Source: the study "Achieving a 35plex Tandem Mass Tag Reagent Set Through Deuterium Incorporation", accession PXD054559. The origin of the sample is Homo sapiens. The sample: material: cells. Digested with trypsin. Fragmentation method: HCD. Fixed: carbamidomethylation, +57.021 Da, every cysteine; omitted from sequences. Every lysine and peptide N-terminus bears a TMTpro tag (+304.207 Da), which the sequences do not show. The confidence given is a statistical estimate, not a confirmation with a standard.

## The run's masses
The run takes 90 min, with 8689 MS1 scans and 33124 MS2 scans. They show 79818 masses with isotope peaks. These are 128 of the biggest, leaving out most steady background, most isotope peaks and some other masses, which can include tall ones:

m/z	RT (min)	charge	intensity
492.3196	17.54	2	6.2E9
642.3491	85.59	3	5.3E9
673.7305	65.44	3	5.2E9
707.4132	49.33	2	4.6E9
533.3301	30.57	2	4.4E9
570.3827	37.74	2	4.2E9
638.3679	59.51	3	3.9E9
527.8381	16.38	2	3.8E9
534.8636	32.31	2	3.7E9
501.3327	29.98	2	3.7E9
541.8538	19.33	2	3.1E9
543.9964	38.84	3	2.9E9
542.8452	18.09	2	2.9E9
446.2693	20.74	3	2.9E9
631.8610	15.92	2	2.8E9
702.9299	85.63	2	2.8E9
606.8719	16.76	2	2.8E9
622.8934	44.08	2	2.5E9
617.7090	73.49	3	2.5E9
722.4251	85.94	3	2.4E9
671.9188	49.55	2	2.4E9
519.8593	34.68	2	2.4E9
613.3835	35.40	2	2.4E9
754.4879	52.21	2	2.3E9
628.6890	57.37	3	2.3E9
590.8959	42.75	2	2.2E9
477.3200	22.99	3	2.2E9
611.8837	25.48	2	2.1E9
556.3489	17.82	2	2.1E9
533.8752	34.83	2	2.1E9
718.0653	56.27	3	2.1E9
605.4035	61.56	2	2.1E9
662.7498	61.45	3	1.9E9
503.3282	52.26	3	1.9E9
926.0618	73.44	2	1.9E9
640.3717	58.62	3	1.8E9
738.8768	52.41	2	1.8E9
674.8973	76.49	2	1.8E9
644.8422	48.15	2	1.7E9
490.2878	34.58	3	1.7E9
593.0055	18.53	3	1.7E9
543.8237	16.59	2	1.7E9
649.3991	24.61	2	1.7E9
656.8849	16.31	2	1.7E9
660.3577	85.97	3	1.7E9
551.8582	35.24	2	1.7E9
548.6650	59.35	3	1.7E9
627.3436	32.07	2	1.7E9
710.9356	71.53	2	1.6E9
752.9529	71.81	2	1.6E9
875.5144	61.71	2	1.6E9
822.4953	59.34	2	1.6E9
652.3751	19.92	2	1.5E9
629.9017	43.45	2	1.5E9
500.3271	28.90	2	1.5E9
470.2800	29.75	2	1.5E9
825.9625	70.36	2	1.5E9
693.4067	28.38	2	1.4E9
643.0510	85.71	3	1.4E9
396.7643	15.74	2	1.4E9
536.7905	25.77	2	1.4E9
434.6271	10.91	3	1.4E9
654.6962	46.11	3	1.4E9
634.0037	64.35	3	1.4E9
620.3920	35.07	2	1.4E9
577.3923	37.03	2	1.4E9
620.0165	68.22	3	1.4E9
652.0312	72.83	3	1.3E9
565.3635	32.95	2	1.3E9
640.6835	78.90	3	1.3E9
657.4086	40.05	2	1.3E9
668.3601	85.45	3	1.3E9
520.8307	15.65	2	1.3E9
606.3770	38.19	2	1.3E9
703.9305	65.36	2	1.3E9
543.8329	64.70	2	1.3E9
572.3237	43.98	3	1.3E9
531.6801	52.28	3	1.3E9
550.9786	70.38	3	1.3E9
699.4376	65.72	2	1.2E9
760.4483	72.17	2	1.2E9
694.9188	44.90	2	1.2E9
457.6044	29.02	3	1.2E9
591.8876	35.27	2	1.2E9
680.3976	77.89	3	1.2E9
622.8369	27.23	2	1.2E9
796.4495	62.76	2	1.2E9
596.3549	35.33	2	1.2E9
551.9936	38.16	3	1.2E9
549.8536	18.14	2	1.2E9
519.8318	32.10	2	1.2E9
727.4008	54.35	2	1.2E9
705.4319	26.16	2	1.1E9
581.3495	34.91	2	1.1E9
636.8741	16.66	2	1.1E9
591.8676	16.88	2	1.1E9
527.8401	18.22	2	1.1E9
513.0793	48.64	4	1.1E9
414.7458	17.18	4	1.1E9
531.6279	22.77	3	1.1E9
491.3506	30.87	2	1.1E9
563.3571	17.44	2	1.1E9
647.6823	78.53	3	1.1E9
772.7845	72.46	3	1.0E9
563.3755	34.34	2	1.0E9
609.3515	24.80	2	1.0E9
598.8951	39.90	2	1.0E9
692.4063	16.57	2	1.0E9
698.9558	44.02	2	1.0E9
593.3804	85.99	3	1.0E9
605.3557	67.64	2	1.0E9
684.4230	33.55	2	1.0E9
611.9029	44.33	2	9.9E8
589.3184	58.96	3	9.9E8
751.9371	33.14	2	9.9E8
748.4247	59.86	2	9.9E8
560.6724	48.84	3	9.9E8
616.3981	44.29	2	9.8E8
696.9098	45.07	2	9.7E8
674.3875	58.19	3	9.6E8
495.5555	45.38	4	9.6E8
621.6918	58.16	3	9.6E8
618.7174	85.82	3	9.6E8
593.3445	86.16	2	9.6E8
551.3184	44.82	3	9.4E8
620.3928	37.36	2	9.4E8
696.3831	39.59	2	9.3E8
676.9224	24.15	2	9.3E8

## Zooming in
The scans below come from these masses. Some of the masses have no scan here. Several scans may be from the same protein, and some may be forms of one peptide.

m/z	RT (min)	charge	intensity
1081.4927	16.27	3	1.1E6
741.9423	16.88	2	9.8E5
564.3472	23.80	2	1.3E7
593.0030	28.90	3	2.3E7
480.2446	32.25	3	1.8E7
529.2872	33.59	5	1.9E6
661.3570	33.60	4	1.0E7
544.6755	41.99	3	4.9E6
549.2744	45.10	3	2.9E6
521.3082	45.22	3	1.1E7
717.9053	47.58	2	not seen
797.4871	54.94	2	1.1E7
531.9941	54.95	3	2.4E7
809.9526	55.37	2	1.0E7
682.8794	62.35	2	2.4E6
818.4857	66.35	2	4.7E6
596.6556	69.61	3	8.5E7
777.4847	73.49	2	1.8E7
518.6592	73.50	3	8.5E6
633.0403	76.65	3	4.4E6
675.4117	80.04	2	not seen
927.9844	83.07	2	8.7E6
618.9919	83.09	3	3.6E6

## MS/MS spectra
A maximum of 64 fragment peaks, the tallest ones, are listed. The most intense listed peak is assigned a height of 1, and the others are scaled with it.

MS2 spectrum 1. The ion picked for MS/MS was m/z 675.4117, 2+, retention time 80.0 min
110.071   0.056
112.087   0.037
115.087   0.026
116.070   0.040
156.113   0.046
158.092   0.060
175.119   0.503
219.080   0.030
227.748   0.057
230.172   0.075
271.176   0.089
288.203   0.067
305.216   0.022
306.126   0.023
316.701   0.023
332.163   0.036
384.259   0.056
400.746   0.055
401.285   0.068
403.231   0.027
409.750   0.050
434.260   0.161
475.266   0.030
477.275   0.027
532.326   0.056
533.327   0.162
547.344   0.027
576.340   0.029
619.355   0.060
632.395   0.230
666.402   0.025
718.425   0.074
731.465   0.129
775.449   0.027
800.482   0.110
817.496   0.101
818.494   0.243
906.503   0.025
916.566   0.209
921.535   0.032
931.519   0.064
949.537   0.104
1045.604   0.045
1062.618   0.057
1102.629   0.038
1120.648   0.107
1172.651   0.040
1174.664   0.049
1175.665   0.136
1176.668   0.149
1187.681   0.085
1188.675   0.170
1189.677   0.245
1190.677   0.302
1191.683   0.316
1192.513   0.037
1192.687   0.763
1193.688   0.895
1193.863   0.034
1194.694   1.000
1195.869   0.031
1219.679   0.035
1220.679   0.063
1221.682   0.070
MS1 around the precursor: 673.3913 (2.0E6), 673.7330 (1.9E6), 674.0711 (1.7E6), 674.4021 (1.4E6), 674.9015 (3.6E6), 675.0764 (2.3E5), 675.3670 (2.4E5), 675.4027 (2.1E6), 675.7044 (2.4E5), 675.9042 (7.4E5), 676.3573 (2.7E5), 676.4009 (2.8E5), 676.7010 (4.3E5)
What each peak is: imm(R-NH3) at 112.087; y1-NH3 at 158.092; y1 at 175.119; y2-NH3 at 271.176; y2 at 288.203; whole tag at 305.216; internal-SML at 332.163; y3-NH3 at 384.259; y3 at 401.285; b1 at 434.260; y4 at 532.326; b2 at 533.327; y5 at 619.355; b3 at 632.395; p-H2O++ at 666.402; y6 at 718.425; b4 at 731.465; b5-H2O at 800.482; y7 at 817.496; b5 at 818.494; y8 at 916.566; a6 at 921.535; b6-H2O at 931.519; b6 at 949.537; b7 at 1062.618
Best hit: EVVVSMLLR, firm, 99%

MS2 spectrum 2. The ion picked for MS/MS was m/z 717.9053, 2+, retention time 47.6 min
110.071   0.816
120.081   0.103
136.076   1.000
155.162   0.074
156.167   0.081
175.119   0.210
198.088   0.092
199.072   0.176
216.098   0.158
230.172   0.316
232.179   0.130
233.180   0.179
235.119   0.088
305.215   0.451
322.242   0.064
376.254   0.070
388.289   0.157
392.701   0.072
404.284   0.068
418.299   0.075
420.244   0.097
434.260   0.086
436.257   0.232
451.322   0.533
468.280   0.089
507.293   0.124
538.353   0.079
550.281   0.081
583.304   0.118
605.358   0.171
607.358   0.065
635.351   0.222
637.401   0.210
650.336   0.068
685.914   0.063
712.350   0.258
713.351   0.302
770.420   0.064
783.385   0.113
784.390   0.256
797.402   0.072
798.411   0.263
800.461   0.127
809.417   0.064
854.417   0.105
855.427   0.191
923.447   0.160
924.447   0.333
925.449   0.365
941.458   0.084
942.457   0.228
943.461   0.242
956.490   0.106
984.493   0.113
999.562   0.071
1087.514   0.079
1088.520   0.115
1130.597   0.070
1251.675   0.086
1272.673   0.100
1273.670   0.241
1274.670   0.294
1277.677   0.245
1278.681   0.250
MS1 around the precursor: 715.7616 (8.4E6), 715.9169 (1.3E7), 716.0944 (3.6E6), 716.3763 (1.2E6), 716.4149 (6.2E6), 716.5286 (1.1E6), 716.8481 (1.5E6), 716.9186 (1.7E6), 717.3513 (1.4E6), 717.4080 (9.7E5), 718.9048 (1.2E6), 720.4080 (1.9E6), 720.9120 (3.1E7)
What each peak is: imm(F) at 120.081; whole tag at 305.215; b1 at 436.257; y1 at 451.322; b2 at 507.293; y2 at 637.401; a5 at 770.420; b5 at 798.411; b6 at 984.493; y6 at 999.562
Best hit: MASFGWK, tentative, 50%

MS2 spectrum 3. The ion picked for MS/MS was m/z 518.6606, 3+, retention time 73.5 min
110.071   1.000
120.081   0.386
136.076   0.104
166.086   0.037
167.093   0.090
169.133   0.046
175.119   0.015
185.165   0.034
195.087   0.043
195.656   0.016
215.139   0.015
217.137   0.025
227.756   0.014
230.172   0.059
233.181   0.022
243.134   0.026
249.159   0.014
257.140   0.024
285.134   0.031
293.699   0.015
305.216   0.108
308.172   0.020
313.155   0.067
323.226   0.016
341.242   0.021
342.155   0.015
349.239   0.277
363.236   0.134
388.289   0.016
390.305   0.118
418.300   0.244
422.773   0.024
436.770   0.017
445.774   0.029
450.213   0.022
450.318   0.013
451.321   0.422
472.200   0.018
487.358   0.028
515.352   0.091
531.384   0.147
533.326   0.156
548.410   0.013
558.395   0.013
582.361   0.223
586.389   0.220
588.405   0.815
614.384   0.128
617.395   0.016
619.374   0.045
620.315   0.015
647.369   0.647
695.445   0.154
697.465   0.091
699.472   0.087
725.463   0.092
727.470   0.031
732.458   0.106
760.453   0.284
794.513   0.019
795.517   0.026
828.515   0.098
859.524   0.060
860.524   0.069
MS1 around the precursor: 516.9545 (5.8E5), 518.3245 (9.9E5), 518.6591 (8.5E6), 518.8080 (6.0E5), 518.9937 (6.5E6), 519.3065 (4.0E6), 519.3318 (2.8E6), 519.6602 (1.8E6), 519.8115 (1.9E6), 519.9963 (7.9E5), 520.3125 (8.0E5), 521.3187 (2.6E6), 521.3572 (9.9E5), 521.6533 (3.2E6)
What each peak is: whole tag at 305.216; a1 at 390.305; b1 at 418.300; y1 at 451.321; b2 at 533.326; y2 at 582.361; a3 at 619.374; b3 at 647.369; y3 at 695.445; a4 at 732.458; b4 at 760.453; y4 at 794.513; b5 at 859.524
Best hit: IDNIVLMK, firm, 99%

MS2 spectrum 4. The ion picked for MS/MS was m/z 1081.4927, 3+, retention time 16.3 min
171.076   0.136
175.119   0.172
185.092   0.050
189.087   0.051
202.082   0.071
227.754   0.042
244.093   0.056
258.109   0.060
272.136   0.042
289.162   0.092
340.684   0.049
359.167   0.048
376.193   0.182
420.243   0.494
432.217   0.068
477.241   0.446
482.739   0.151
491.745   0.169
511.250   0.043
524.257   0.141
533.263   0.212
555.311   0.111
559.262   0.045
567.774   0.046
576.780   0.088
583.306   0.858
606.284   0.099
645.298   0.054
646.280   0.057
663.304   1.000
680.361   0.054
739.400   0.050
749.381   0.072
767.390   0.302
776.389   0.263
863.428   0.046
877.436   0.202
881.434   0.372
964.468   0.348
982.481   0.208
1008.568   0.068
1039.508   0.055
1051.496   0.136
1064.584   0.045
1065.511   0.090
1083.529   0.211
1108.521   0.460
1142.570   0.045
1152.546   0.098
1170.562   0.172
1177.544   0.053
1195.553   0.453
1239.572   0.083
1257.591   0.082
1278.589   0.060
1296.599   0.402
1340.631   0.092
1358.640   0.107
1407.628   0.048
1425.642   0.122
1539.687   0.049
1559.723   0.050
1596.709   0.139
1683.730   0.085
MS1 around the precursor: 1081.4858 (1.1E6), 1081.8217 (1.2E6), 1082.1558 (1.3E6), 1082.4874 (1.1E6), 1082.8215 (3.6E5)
What each peak is: internal-TS-H2O at 171.076; y1 at 175.119; internal-PS at 185.092; internal-TS at 189.087; internal-SN at 202.082; internal-NE at 244.093; y2-NH3 at 272.136; y2 at 289.162; y3-NH3 at 359.167; y3 at 376.193; b1 at 420.243; y4 at 477.241; y9++ at 482.739; a2 at 555.311; b2 at 583.306; y5 at 606.284; y6-H2O at 645.298; y6-NH3 at 646.280; y6 at 663.304; b3 at 680.361; b4-H2O at 749.381; b4 at 767.390; y7 at 776.389; b5-H2O at 863.428; y8 at 877.436; b5 at 881.434; y9 at 964.468; b6 at 982.481; y10 at 1051.496; b7-H2O at 1065.511; b7 at 1083.529; y11 at 1108.521; a8 at 1142.570; b8-H2O at 1152.546; b8 at 1170.562; y12-H2O at 1177.544; y12 at 1195.553; b9-H2O at 1239.572; b9 at 1257.591; y13-H2O at 1278.589; y13 at 1296.599; b10-H2O at 1340.631; b10 at 1358.640; y14-H2O at 1407.628; y14 at 1425.642; y15 at 1539.687; b12 at 1559.723; y16 at 1596.709; y17 at 1683.730
Best hit: DYPSNTTSSTSNSGNETSGSSTIGETSNR, firm, 99%

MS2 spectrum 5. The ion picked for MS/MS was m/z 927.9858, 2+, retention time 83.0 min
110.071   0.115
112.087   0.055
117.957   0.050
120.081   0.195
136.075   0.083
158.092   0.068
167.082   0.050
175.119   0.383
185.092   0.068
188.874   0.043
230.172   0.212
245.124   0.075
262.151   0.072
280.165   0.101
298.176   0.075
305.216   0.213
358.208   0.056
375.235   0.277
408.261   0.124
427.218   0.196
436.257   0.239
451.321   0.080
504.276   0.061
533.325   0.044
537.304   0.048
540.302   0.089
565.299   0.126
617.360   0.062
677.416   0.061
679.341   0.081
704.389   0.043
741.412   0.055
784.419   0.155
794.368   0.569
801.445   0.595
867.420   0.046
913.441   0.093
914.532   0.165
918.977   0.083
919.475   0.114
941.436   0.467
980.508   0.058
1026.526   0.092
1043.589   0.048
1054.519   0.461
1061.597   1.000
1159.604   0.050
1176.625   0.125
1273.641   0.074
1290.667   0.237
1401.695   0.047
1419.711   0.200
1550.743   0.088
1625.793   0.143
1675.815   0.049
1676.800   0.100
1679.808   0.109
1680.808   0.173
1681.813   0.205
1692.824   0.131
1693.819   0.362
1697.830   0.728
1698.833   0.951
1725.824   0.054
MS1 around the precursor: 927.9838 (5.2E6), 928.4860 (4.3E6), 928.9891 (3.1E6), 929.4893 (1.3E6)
What each peak is: imm(R-NH3) at 112.087; imm(F) at 120.081; y1-NH3 at 158.092; internal-PS-H2O at 167.082; y1 at 175.119; internal-PS at 185.092; y2-NH3 at 245.124; y2 at 262.151; internal-LPS-H2O at 280.165; internal-LPS at 298.176; whole tag at 305.216; y3-NH3 at 358.208; y3 at 375.235; a1 at 408.261; internal-PSLE at 427.218; b1 at 436.257; y4 at 504.276; a2 at 537.304; internal-PSLEL at 540.302; b2 at 565.299; y5 at 617.360; b3 at 679.341; y6 at 704.389; y7-NH3 at 784.419; b4 at 794.368; y7 at 801.445; a5 at 913.441; y8 at 914.532; p-H2O++ at 918.977; p-NH3++ at 919.475; b5 at 941.436; a6 at 1026.526; y9-H2O at 1043.589; b6 at 1054.519; y9 at 1061.597; y10-NH3 at 1159.604; y10 at 1176.625; y11-NH3 at 1273.641; y11 at 1290.667; y12-H2O at 1401.695; y12 at 1419.711
Best hit: MENDFLPSLELSR, firm, 99%

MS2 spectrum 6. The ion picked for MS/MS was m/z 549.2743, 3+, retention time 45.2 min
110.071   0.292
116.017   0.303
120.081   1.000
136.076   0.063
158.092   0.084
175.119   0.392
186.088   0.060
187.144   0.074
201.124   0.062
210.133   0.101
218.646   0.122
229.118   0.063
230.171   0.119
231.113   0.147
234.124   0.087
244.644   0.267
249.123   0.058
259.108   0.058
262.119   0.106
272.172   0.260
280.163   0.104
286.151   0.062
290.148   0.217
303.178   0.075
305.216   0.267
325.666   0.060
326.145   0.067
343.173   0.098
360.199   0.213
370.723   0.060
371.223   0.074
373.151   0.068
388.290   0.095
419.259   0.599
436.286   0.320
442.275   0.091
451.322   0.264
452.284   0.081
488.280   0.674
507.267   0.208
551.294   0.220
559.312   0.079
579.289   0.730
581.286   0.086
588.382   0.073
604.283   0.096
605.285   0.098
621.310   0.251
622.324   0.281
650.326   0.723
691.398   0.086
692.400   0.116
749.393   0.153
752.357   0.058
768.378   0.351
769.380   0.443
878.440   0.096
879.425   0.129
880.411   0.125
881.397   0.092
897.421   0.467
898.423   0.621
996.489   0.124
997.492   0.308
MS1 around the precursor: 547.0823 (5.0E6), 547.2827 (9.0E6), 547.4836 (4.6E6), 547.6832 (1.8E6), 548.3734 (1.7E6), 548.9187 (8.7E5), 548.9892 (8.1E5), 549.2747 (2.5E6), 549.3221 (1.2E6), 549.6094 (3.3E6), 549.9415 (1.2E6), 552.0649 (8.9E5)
What each peak is: imm(F) at 120.081; y1-NH3 at 158.092; y1 at 175.119; internal-GQ at 186.088; internal-VE-CO at 201.124; internal-VE at 229.118; internal-FN-CO at 234.124; internal-FN at 262.119; y2-NH3 at 286.151; y2 at 303.178; whole tag at 305.216; y3-NH3 at 343.173; y3 at 360.199; b1 at 419.259; y4 at 507.267; a2 at 551.294; b2 at 579.289; y5-NH3 at 604.283; y5 at 621.310; a3 at 622.324; b3 at 650.326; b4 at 749.393; y6 at 768.378; b5 at 878.440; y7 at 897.421; y8 at 996.489
Best hit: NCAVEFNFGQR, firm, 99%

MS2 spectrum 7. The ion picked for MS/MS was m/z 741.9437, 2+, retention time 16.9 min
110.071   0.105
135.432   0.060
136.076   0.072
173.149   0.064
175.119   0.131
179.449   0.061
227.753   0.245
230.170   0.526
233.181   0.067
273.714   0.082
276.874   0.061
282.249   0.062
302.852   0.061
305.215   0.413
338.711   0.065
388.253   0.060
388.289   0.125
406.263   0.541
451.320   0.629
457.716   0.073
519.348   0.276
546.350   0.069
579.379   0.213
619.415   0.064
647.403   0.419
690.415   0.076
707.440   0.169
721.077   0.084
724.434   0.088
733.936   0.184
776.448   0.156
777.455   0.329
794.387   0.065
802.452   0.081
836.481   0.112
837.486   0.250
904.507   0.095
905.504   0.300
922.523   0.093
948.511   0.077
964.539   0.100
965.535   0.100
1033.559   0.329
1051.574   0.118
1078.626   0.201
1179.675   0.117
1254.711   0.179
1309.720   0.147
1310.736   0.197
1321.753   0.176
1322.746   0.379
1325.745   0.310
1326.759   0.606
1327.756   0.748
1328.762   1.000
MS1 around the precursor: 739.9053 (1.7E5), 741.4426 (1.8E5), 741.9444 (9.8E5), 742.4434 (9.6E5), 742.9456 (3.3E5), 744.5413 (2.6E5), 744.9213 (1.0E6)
What each peak is: whole tag at 305.215; b1 at 406.263; y1 at 451.320; b2 at 519.348; y2 at 579.379; a3 at 619.415; b3 at 647.403; y3-NH3 at 690.415; y3 at 707.440; b4 at 776.448; y4 at 836.481; b5 at 904.507; y5 at 964.539; y5 M+1 at 965.535
Best hit: TLQEQQK, firm, 99%

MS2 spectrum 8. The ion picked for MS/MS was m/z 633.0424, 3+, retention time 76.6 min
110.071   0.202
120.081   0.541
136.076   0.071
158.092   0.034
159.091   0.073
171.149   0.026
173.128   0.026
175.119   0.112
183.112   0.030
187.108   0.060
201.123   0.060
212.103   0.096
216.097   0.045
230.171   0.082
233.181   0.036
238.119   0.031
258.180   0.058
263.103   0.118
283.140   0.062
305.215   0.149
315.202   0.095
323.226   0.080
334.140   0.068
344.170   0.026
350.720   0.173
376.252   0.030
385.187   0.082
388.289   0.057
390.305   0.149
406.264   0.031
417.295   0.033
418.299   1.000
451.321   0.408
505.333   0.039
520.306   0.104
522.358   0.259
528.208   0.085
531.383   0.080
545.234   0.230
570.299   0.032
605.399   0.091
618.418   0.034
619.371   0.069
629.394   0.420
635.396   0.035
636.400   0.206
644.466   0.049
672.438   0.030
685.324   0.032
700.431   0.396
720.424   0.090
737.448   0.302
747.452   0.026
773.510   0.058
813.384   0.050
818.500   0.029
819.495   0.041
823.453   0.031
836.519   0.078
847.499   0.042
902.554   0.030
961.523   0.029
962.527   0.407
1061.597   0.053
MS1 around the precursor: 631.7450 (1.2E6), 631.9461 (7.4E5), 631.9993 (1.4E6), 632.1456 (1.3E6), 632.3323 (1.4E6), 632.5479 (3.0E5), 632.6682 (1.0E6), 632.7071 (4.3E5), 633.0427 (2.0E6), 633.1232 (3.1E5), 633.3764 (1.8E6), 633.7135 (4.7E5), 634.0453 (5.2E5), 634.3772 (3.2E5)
What each peak is: imm(F) at 120.081; internal-VT-CO at 173.128; internal-VT-H2O at 183.112; internal-VT at 201.123; internal-PN at 212.103; internal-TN at 216.097; internal-FD at 263.103; internal-PNA at 283.140; whole tag at 305.215; internal-AFD at 334.140; a1 at 390.305; b1 at 418.299; y1 at 451.321; y2-NH3 at 505.333; y2 at 522.358; internal-PNAFD at 545.234; y3-NH3 at 619.371; b3 at 629.394; y3 at 636.400; a4 at 672.438; b4 at 700.431; y4-NH3 at 720.424; y4 at 737.448; y5-H2O at 818.500; y5-NH3 at 819.495; y5 at 836.519; b5 at 847.499; b6 at 962.527; b7 at 1061.597
Best hit: IPNAFDVVTNAK, firm, 99%

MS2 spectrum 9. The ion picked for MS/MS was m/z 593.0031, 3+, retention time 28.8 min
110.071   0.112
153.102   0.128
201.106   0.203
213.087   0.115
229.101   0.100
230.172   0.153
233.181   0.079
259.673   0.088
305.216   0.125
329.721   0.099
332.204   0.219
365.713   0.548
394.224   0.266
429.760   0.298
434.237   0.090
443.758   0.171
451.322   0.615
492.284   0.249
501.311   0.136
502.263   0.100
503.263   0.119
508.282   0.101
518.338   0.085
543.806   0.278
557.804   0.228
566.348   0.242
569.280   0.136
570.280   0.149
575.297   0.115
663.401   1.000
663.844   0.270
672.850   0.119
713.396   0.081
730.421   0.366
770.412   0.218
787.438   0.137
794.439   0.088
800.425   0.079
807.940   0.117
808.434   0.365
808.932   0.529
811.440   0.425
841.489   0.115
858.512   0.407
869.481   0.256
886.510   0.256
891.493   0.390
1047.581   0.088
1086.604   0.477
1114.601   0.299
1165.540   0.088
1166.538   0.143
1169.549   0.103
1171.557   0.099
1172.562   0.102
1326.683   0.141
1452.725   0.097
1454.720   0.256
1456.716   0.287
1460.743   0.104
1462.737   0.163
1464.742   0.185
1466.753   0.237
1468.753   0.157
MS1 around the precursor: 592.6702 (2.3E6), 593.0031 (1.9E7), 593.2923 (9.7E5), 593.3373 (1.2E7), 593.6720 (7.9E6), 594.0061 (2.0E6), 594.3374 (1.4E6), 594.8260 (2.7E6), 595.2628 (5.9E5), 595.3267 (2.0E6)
What each peak is: internal-PM-CO at 201.106; internal-PD at 213.087; internal-PM at 229.101; b2++ at 259.673; whole tag at 305.216; y3++ at 332.204; b4++ at 365.713; b5++ at 394.224; b6++ at 443.758; y1 at 451.322; b7++ at 492.284; b2-NH3 at 501.311; b2 at 518.338; b8++ at 557.804; y2 at 566.348; y3 at 663.401; b10++ at 663.844; b4-NH3 at 713.396; b4 at 730.421; b5-NH3 at 770.412; b5 at 787.438; y4 at 794.439; a6 at 858.512; b6-NH3 at 869.481; b6 at 886.510; y5 at 891.493; y7 at 1047.581; a8 at 1086.604; b8 at 1114.601; b10 at 1326.683
Best hit: GRPDGVPMPDK, firm, 99%

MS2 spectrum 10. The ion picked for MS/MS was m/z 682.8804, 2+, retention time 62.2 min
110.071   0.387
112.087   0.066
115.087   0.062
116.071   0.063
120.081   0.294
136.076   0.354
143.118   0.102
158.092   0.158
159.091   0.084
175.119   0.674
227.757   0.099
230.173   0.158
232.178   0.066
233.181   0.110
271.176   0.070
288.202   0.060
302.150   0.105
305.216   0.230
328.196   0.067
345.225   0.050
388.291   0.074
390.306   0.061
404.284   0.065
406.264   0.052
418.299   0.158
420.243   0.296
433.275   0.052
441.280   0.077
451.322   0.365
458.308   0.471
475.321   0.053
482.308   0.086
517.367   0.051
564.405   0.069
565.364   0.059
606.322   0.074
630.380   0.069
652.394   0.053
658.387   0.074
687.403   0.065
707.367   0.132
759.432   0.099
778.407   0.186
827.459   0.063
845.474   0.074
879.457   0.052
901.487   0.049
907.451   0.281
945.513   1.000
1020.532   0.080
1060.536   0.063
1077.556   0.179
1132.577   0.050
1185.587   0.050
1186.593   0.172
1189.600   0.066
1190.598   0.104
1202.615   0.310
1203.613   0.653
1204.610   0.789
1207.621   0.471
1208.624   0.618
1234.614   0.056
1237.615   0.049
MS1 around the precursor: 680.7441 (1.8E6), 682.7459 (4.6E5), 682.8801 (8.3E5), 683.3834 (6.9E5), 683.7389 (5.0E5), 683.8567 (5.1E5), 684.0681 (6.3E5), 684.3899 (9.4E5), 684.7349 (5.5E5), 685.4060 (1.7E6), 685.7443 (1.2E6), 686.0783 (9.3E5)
What each peak is: imm(R-NH3) at 112.087; y1-NH3 at 158.092; imm(W) at 159.091; y1 at 175.119; y2-NH3 at 271.176; y2 at 288.202; whole tag at 305.216; y3-NH3 at 328.196; y3 at 345.225; b1 at 420.243; y4-NH3 at 441.280; y4 at 458.308; b2 at 606.322; y6 at 658.387; b3 at 707.367; y7 at 759.432; b4 at 778.407; a5 at 879.457; b5 at 907.451; y8 at 945.513; b6 at 1020.532; b7 at 1077.556
Best hit: DWTAELGIR, firm, 99%

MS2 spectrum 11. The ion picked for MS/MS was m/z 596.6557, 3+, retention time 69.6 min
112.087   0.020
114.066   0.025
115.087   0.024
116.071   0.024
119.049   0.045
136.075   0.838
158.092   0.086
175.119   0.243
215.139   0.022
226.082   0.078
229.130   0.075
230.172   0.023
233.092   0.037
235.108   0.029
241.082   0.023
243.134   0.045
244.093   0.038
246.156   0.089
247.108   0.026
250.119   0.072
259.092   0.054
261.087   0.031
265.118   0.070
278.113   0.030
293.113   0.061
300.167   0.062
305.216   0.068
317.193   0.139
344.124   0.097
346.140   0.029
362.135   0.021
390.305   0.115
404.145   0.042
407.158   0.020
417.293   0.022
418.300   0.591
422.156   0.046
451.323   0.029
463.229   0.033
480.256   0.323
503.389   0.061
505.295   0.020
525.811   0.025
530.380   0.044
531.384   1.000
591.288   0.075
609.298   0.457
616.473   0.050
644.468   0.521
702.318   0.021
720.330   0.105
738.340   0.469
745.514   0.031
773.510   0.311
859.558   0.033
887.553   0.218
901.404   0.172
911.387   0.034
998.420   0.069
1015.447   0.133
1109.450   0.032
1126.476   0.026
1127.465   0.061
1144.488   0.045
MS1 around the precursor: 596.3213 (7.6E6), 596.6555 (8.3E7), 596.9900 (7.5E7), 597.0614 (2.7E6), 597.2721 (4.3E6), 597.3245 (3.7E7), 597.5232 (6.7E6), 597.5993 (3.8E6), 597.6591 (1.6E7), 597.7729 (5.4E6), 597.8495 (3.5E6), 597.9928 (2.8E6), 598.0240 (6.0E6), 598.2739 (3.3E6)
What each peak is: imm(R-NH3) at 112.087; imm(Y) at 136.075; y1-NH3 at 158.092; y1 at 175.119; internal-LE-CO at 215.139; internal-EN-H2O at 226.082; y2-NH3 at 229.130; internal-YA at 235.108; internal-EE-H2O at 241.082; internal-LE at 243.134; internal-EN at 244.093; y2 at 246.156; internal-NY-CO at 250.119; internal-EE at 259.092; internal-YE-CO at 265.118; internal-NY at 278.113; internal-YE at 293.113; y3-NH3 at 300.167; whole tag at 305.216; y3 at 317.193; a1 at 390.305; internal-YEE-H2O at 404.145; internal-ENY at 407.158; b1 at 418.300; internal-YEE at 422.156; y4-NH3 at 463.229; y4 at 480.256; a2 at 503.389; b2 at 531.384; y5-H2O at 591.288; y5 at 609.298; a3 at 616.473; b3 at 644.468; y6-H2O at 720.330; y6 at 738.340; a4 at 745.514; b4 at 773.510; a5 at 859.558; b5 at 887.553; y7 at 901.404; y8-NH3 at 998.420; y8 at 1015.447; y9-H2O at 1126.476; y9-NH3 at 1127.465; y9 at 1144.488
Best hit: LLLENYEEYAAR, firm, 99%

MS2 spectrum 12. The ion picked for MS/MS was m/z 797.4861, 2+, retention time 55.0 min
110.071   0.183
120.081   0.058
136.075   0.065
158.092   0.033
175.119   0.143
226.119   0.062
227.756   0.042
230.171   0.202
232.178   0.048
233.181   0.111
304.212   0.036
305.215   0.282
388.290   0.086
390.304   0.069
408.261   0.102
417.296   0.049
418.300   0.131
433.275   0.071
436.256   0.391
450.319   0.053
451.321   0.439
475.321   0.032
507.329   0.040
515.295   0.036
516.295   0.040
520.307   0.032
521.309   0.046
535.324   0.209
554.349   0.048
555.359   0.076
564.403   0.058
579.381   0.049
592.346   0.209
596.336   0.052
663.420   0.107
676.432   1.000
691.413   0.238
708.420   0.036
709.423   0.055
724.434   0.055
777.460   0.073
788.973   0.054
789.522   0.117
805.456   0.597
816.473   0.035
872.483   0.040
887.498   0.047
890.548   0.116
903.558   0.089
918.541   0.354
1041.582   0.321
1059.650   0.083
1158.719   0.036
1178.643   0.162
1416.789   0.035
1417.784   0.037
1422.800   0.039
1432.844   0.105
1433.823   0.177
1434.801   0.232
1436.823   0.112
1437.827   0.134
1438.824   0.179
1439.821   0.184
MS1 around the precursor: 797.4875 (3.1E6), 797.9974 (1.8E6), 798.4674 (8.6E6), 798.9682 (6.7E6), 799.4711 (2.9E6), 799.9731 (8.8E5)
What each peak is: internal-PQ at 226.119; whole tag at 305.215; a1 at 408.261; b1 at 436.256; y1 at 451.321; a2 at 507.329; b2 at 535.324; y2 at 579.381; b3 at 592.346; a4 at 663.420; y3 at 676.432; b4 at 691.413; a5 at 777.460; p-NH3++ at 788.973; y4 at 789.522; b5 at 805.456; a6 at 890.548; y5 at 903.558; b6 at 918.541; y7 at 1059.650; y8 at 1158.719
Best hit: MVGVNLPQK, firm, 99%

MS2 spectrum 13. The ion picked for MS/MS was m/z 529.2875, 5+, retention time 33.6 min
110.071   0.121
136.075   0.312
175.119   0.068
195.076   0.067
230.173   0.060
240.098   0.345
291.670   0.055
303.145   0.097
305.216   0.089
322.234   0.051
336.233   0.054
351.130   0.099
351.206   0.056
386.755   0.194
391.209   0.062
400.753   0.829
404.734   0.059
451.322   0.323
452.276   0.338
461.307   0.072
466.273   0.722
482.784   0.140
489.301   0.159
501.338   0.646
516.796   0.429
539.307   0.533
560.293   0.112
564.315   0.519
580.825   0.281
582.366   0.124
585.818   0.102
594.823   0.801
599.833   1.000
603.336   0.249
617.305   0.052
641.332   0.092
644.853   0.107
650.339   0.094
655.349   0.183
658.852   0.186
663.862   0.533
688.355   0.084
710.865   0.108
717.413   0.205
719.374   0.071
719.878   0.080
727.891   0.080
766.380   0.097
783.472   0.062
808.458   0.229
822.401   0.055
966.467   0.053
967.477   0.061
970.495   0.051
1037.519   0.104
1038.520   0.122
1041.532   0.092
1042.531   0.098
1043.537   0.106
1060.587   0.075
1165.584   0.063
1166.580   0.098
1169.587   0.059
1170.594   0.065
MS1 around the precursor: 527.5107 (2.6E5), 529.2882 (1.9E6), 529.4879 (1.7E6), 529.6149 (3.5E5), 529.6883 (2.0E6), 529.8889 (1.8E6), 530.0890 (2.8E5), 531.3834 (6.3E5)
What each peak is: imm(Y) at 136.075; whole tag at 305.216; b3++ at 336.233; internal-AYR at 391.209; b4++ at 400.753; y4++ at 404.734; y1 at 451.322; b5++ at 466.273; y5++ at 482.784; y6++ at 564.315; y2 at 582.366; b7-H2O++ at 585.818; b7++ at 594.823; y7++ at 599.833; b8-NH3++ at 650.339; y8-NH3++ at 655.349; b8++ at 658.852; y8++ at 663.862; y9-NH3++ at 719.374; y9-NH3++ M+1 at 719.878; y9++ at 727.891; b4-NH3 at 783.472; y4 at 808.458; b6 at 1060.587
Best hit: RPLEMEQQQAYRPEMK, firm, 99%

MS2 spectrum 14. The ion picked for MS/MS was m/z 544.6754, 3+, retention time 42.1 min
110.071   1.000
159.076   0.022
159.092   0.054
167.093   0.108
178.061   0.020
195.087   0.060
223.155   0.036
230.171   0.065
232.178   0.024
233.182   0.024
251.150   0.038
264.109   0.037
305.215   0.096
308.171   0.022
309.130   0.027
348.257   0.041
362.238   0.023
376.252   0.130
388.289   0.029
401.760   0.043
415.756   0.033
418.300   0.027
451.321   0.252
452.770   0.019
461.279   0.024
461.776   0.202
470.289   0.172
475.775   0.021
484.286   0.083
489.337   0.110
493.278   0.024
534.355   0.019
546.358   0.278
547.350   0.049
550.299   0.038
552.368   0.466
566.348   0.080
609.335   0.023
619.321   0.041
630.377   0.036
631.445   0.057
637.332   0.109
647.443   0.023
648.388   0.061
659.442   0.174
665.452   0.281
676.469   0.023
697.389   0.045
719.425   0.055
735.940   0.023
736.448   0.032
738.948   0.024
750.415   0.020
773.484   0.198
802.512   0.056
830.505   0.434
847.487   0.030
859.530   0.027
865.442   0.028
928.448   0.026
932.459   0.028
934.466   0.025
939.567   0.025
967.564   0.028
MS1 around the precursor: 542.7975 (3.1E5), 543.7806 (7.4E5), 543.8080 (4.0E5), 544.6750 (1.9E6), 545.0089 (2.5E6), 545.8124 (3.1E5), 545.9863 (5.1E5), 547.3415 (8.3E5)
What each peak is: imm(H) at 110.071; internal-GH-CO at 167.093; internal-GH at 195.087; internal-HL-CO at 223.155; internal-HL at 251.150; whole tag at 305.215; internal-GHL at 308.171; internal-NGH at 309.130; a1 at 348.257; b1 at 376.252; y4++ at 401.760; y1 at 451.321; b7-NH3++ at 475.775; b7++ at 484.286; b2 at 489.337; y2-H2O at 534.355; b3 at 546.358; y2 at 552.368; a4 at 631.445; y3-H2O at 647.443; b4 at 659.442; y3 at 665.452; b5 at 773.484; y4 at 802.512; b6 at 830.505; y5 at 859.530; a7 at 939.567; b7 at 967.564
Best hit: ALGLNGHLTK, firm, 99%

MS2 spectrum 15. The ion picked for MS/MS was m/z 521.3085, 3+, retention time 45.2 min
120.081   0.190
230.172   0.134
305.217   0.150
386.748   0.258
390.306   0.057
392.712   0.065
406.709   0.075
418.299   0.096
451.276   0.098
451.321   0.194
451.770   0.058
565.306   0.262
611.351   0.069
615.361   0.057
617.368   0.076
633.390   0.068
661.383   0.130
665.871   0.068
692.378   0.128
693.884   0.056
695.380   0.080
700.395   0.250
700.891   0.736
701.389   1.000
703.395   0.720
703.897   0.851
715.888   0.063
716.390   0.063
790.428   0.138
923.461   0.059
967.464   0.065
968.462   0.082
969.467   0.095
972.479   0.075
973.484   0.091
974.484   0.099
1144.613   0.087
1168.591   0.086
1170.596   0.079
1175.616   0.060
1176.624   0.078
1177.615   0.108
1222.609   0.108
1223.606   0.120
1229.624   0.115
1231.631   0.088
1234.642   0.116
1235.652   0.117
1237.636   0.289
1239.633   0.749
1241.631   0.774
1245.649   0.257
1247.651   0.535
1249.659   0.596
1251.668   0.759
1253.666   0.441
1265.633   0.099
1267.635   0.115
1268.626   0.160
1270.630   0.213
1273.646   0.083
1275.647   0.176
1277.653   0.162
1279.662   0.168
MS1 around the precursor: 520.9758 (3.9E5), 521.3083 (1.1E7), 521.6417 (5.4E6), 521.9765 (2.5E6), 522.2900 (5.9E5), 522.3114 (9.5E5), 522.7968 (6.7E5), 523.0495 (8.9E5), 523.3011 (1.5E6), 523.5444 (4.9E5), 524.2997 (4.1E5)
What each peak is: -
Best hit: unassigned

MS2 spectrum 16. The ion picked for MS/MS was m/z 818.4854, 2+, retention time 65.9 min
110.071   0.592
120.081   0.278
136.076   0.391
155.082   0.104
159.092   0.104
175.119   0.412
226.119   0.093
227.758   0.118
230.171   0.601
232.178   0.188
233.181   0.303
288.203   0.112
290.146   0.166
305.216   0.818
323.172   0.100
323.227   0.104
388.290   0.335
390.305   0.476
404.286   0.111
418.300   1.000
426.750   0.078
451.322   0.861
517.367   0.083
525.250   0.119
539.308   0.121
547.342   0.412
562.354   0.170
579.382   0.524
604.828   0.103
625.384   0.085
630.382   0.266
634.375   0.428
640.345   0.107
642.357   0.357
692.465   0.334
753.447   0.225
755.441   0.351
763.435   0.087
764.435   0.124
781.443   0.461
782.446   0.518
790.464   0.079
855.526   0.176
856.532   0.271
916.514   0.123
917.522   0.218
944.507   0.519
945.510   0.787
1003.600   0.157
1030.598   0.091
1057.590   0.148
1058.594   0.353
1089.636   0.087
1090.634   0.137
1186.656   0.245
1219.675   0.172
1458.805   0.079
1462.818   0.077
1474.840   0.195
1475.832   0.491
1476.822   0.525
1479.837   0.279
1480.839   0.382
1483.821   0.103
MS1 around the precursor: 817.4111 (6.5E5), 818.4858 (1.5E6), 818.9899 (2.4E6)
What each peak is: imm(F) at 120.081; imm(Y) at 136.076; whole tag at 305.216; a1 at 390.305; b1 at 418.300; y1 at 451.322; b2 at 547.342; y2-NH3 at 562.354; y2 at 579.382; b3 at 634.375; y3 at 692.465; a4 at 753.447; b4-H2O at 763.435; b4 at 781.443; y4 at 855.526; a5 at 916.514; b5 at 944.507; b6 at 1057.590; y6 at 1089.636
Best hit: LESFYIQK, firm, 99%

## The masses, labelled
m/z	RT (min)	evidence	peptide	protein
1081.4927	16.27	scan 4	DYPSNTTSSTSNSGNETSGSSTIGETSNR	RBM23 (or a close relative)
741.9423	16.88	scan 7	TLQEQQK	TTC33
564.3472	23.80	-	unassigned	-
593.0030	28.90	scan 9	GRPDGVPMPDK	PGK1 (or a close relative)
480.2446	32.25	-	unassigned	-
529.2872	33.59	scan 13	RPLEMEQQQAYRPEMK	HNRNPUL1
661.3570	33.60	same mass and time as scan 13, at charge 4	RPLEMEQQQAYRPEMK	HNRNPUL1
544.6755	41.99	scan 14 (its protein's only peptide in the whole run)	ALGLNGHLTK	ANAPC1 (rests on one peptide)
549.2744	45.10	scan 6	NCAVEFNFGQR	HNRNPUL1
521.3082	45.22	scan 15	unassigned	-
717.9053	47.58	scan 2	MASFGWK (only a guess)	TTC33, if the peptide is right
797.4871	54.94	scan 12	MVGVNLPQK	PGK1
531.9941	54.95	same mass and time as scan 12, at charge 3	MVGVNLPQK	PGK1
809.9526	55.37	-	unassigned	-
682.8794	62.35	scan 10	DWTAELGIR	UBE2S
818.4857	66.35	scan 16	LESFYIQK	HEXB
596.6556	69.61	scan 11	LLLENYEEYAAR	UBE2S
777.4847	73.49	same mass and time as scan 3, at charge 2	IDNIVLMK	RBM23 (or a close relative)
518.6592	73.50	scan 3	IDNIVLMK	RBM23 (or a close relative)
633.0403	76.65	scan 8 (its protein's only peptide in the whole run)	IPNAFDVVTNAK	MAPK7 (rests on one peptide)
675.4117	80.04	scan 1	EVVVSMLLR	HTT
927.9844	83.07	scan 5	MENDFLPSLELSR	OCRL
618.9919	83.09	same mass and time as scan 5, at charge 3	MENDFLPSLELSR	OCRL

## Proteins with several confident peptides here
- Scans 3 and 4: 2 peptides of Isoform 2 of Probable RNA-binding protein 23 (RBM23, Q86U06-2). These scans cover residues 33-61 and 273-280 of its 423 residues. Each could also come from a close relative.
- Scans 6 and 13: 2 peptides of Heterogeneous nuclear ribonucleoprotein U-like protein 1 (HNRNPUL1, Q9BUJ2). These scans cover residues 127-142 and 376-386 of its 856 residues.
- Scans 9 and 12: 2 peptides of Phosphoglycerate kinase 1 (PGK1, P00558). These scans cover residues 65-75 and 176-184 of its 417 residues. 1 of the peptides could also come from a close relative.
- Scans 10 and 11: 2 peptides of Ubiquitin-conjugating enzyme E2 S (UBE2S, Q16763). These scans cover residues 102-110 and 136-147 of its 222 residues.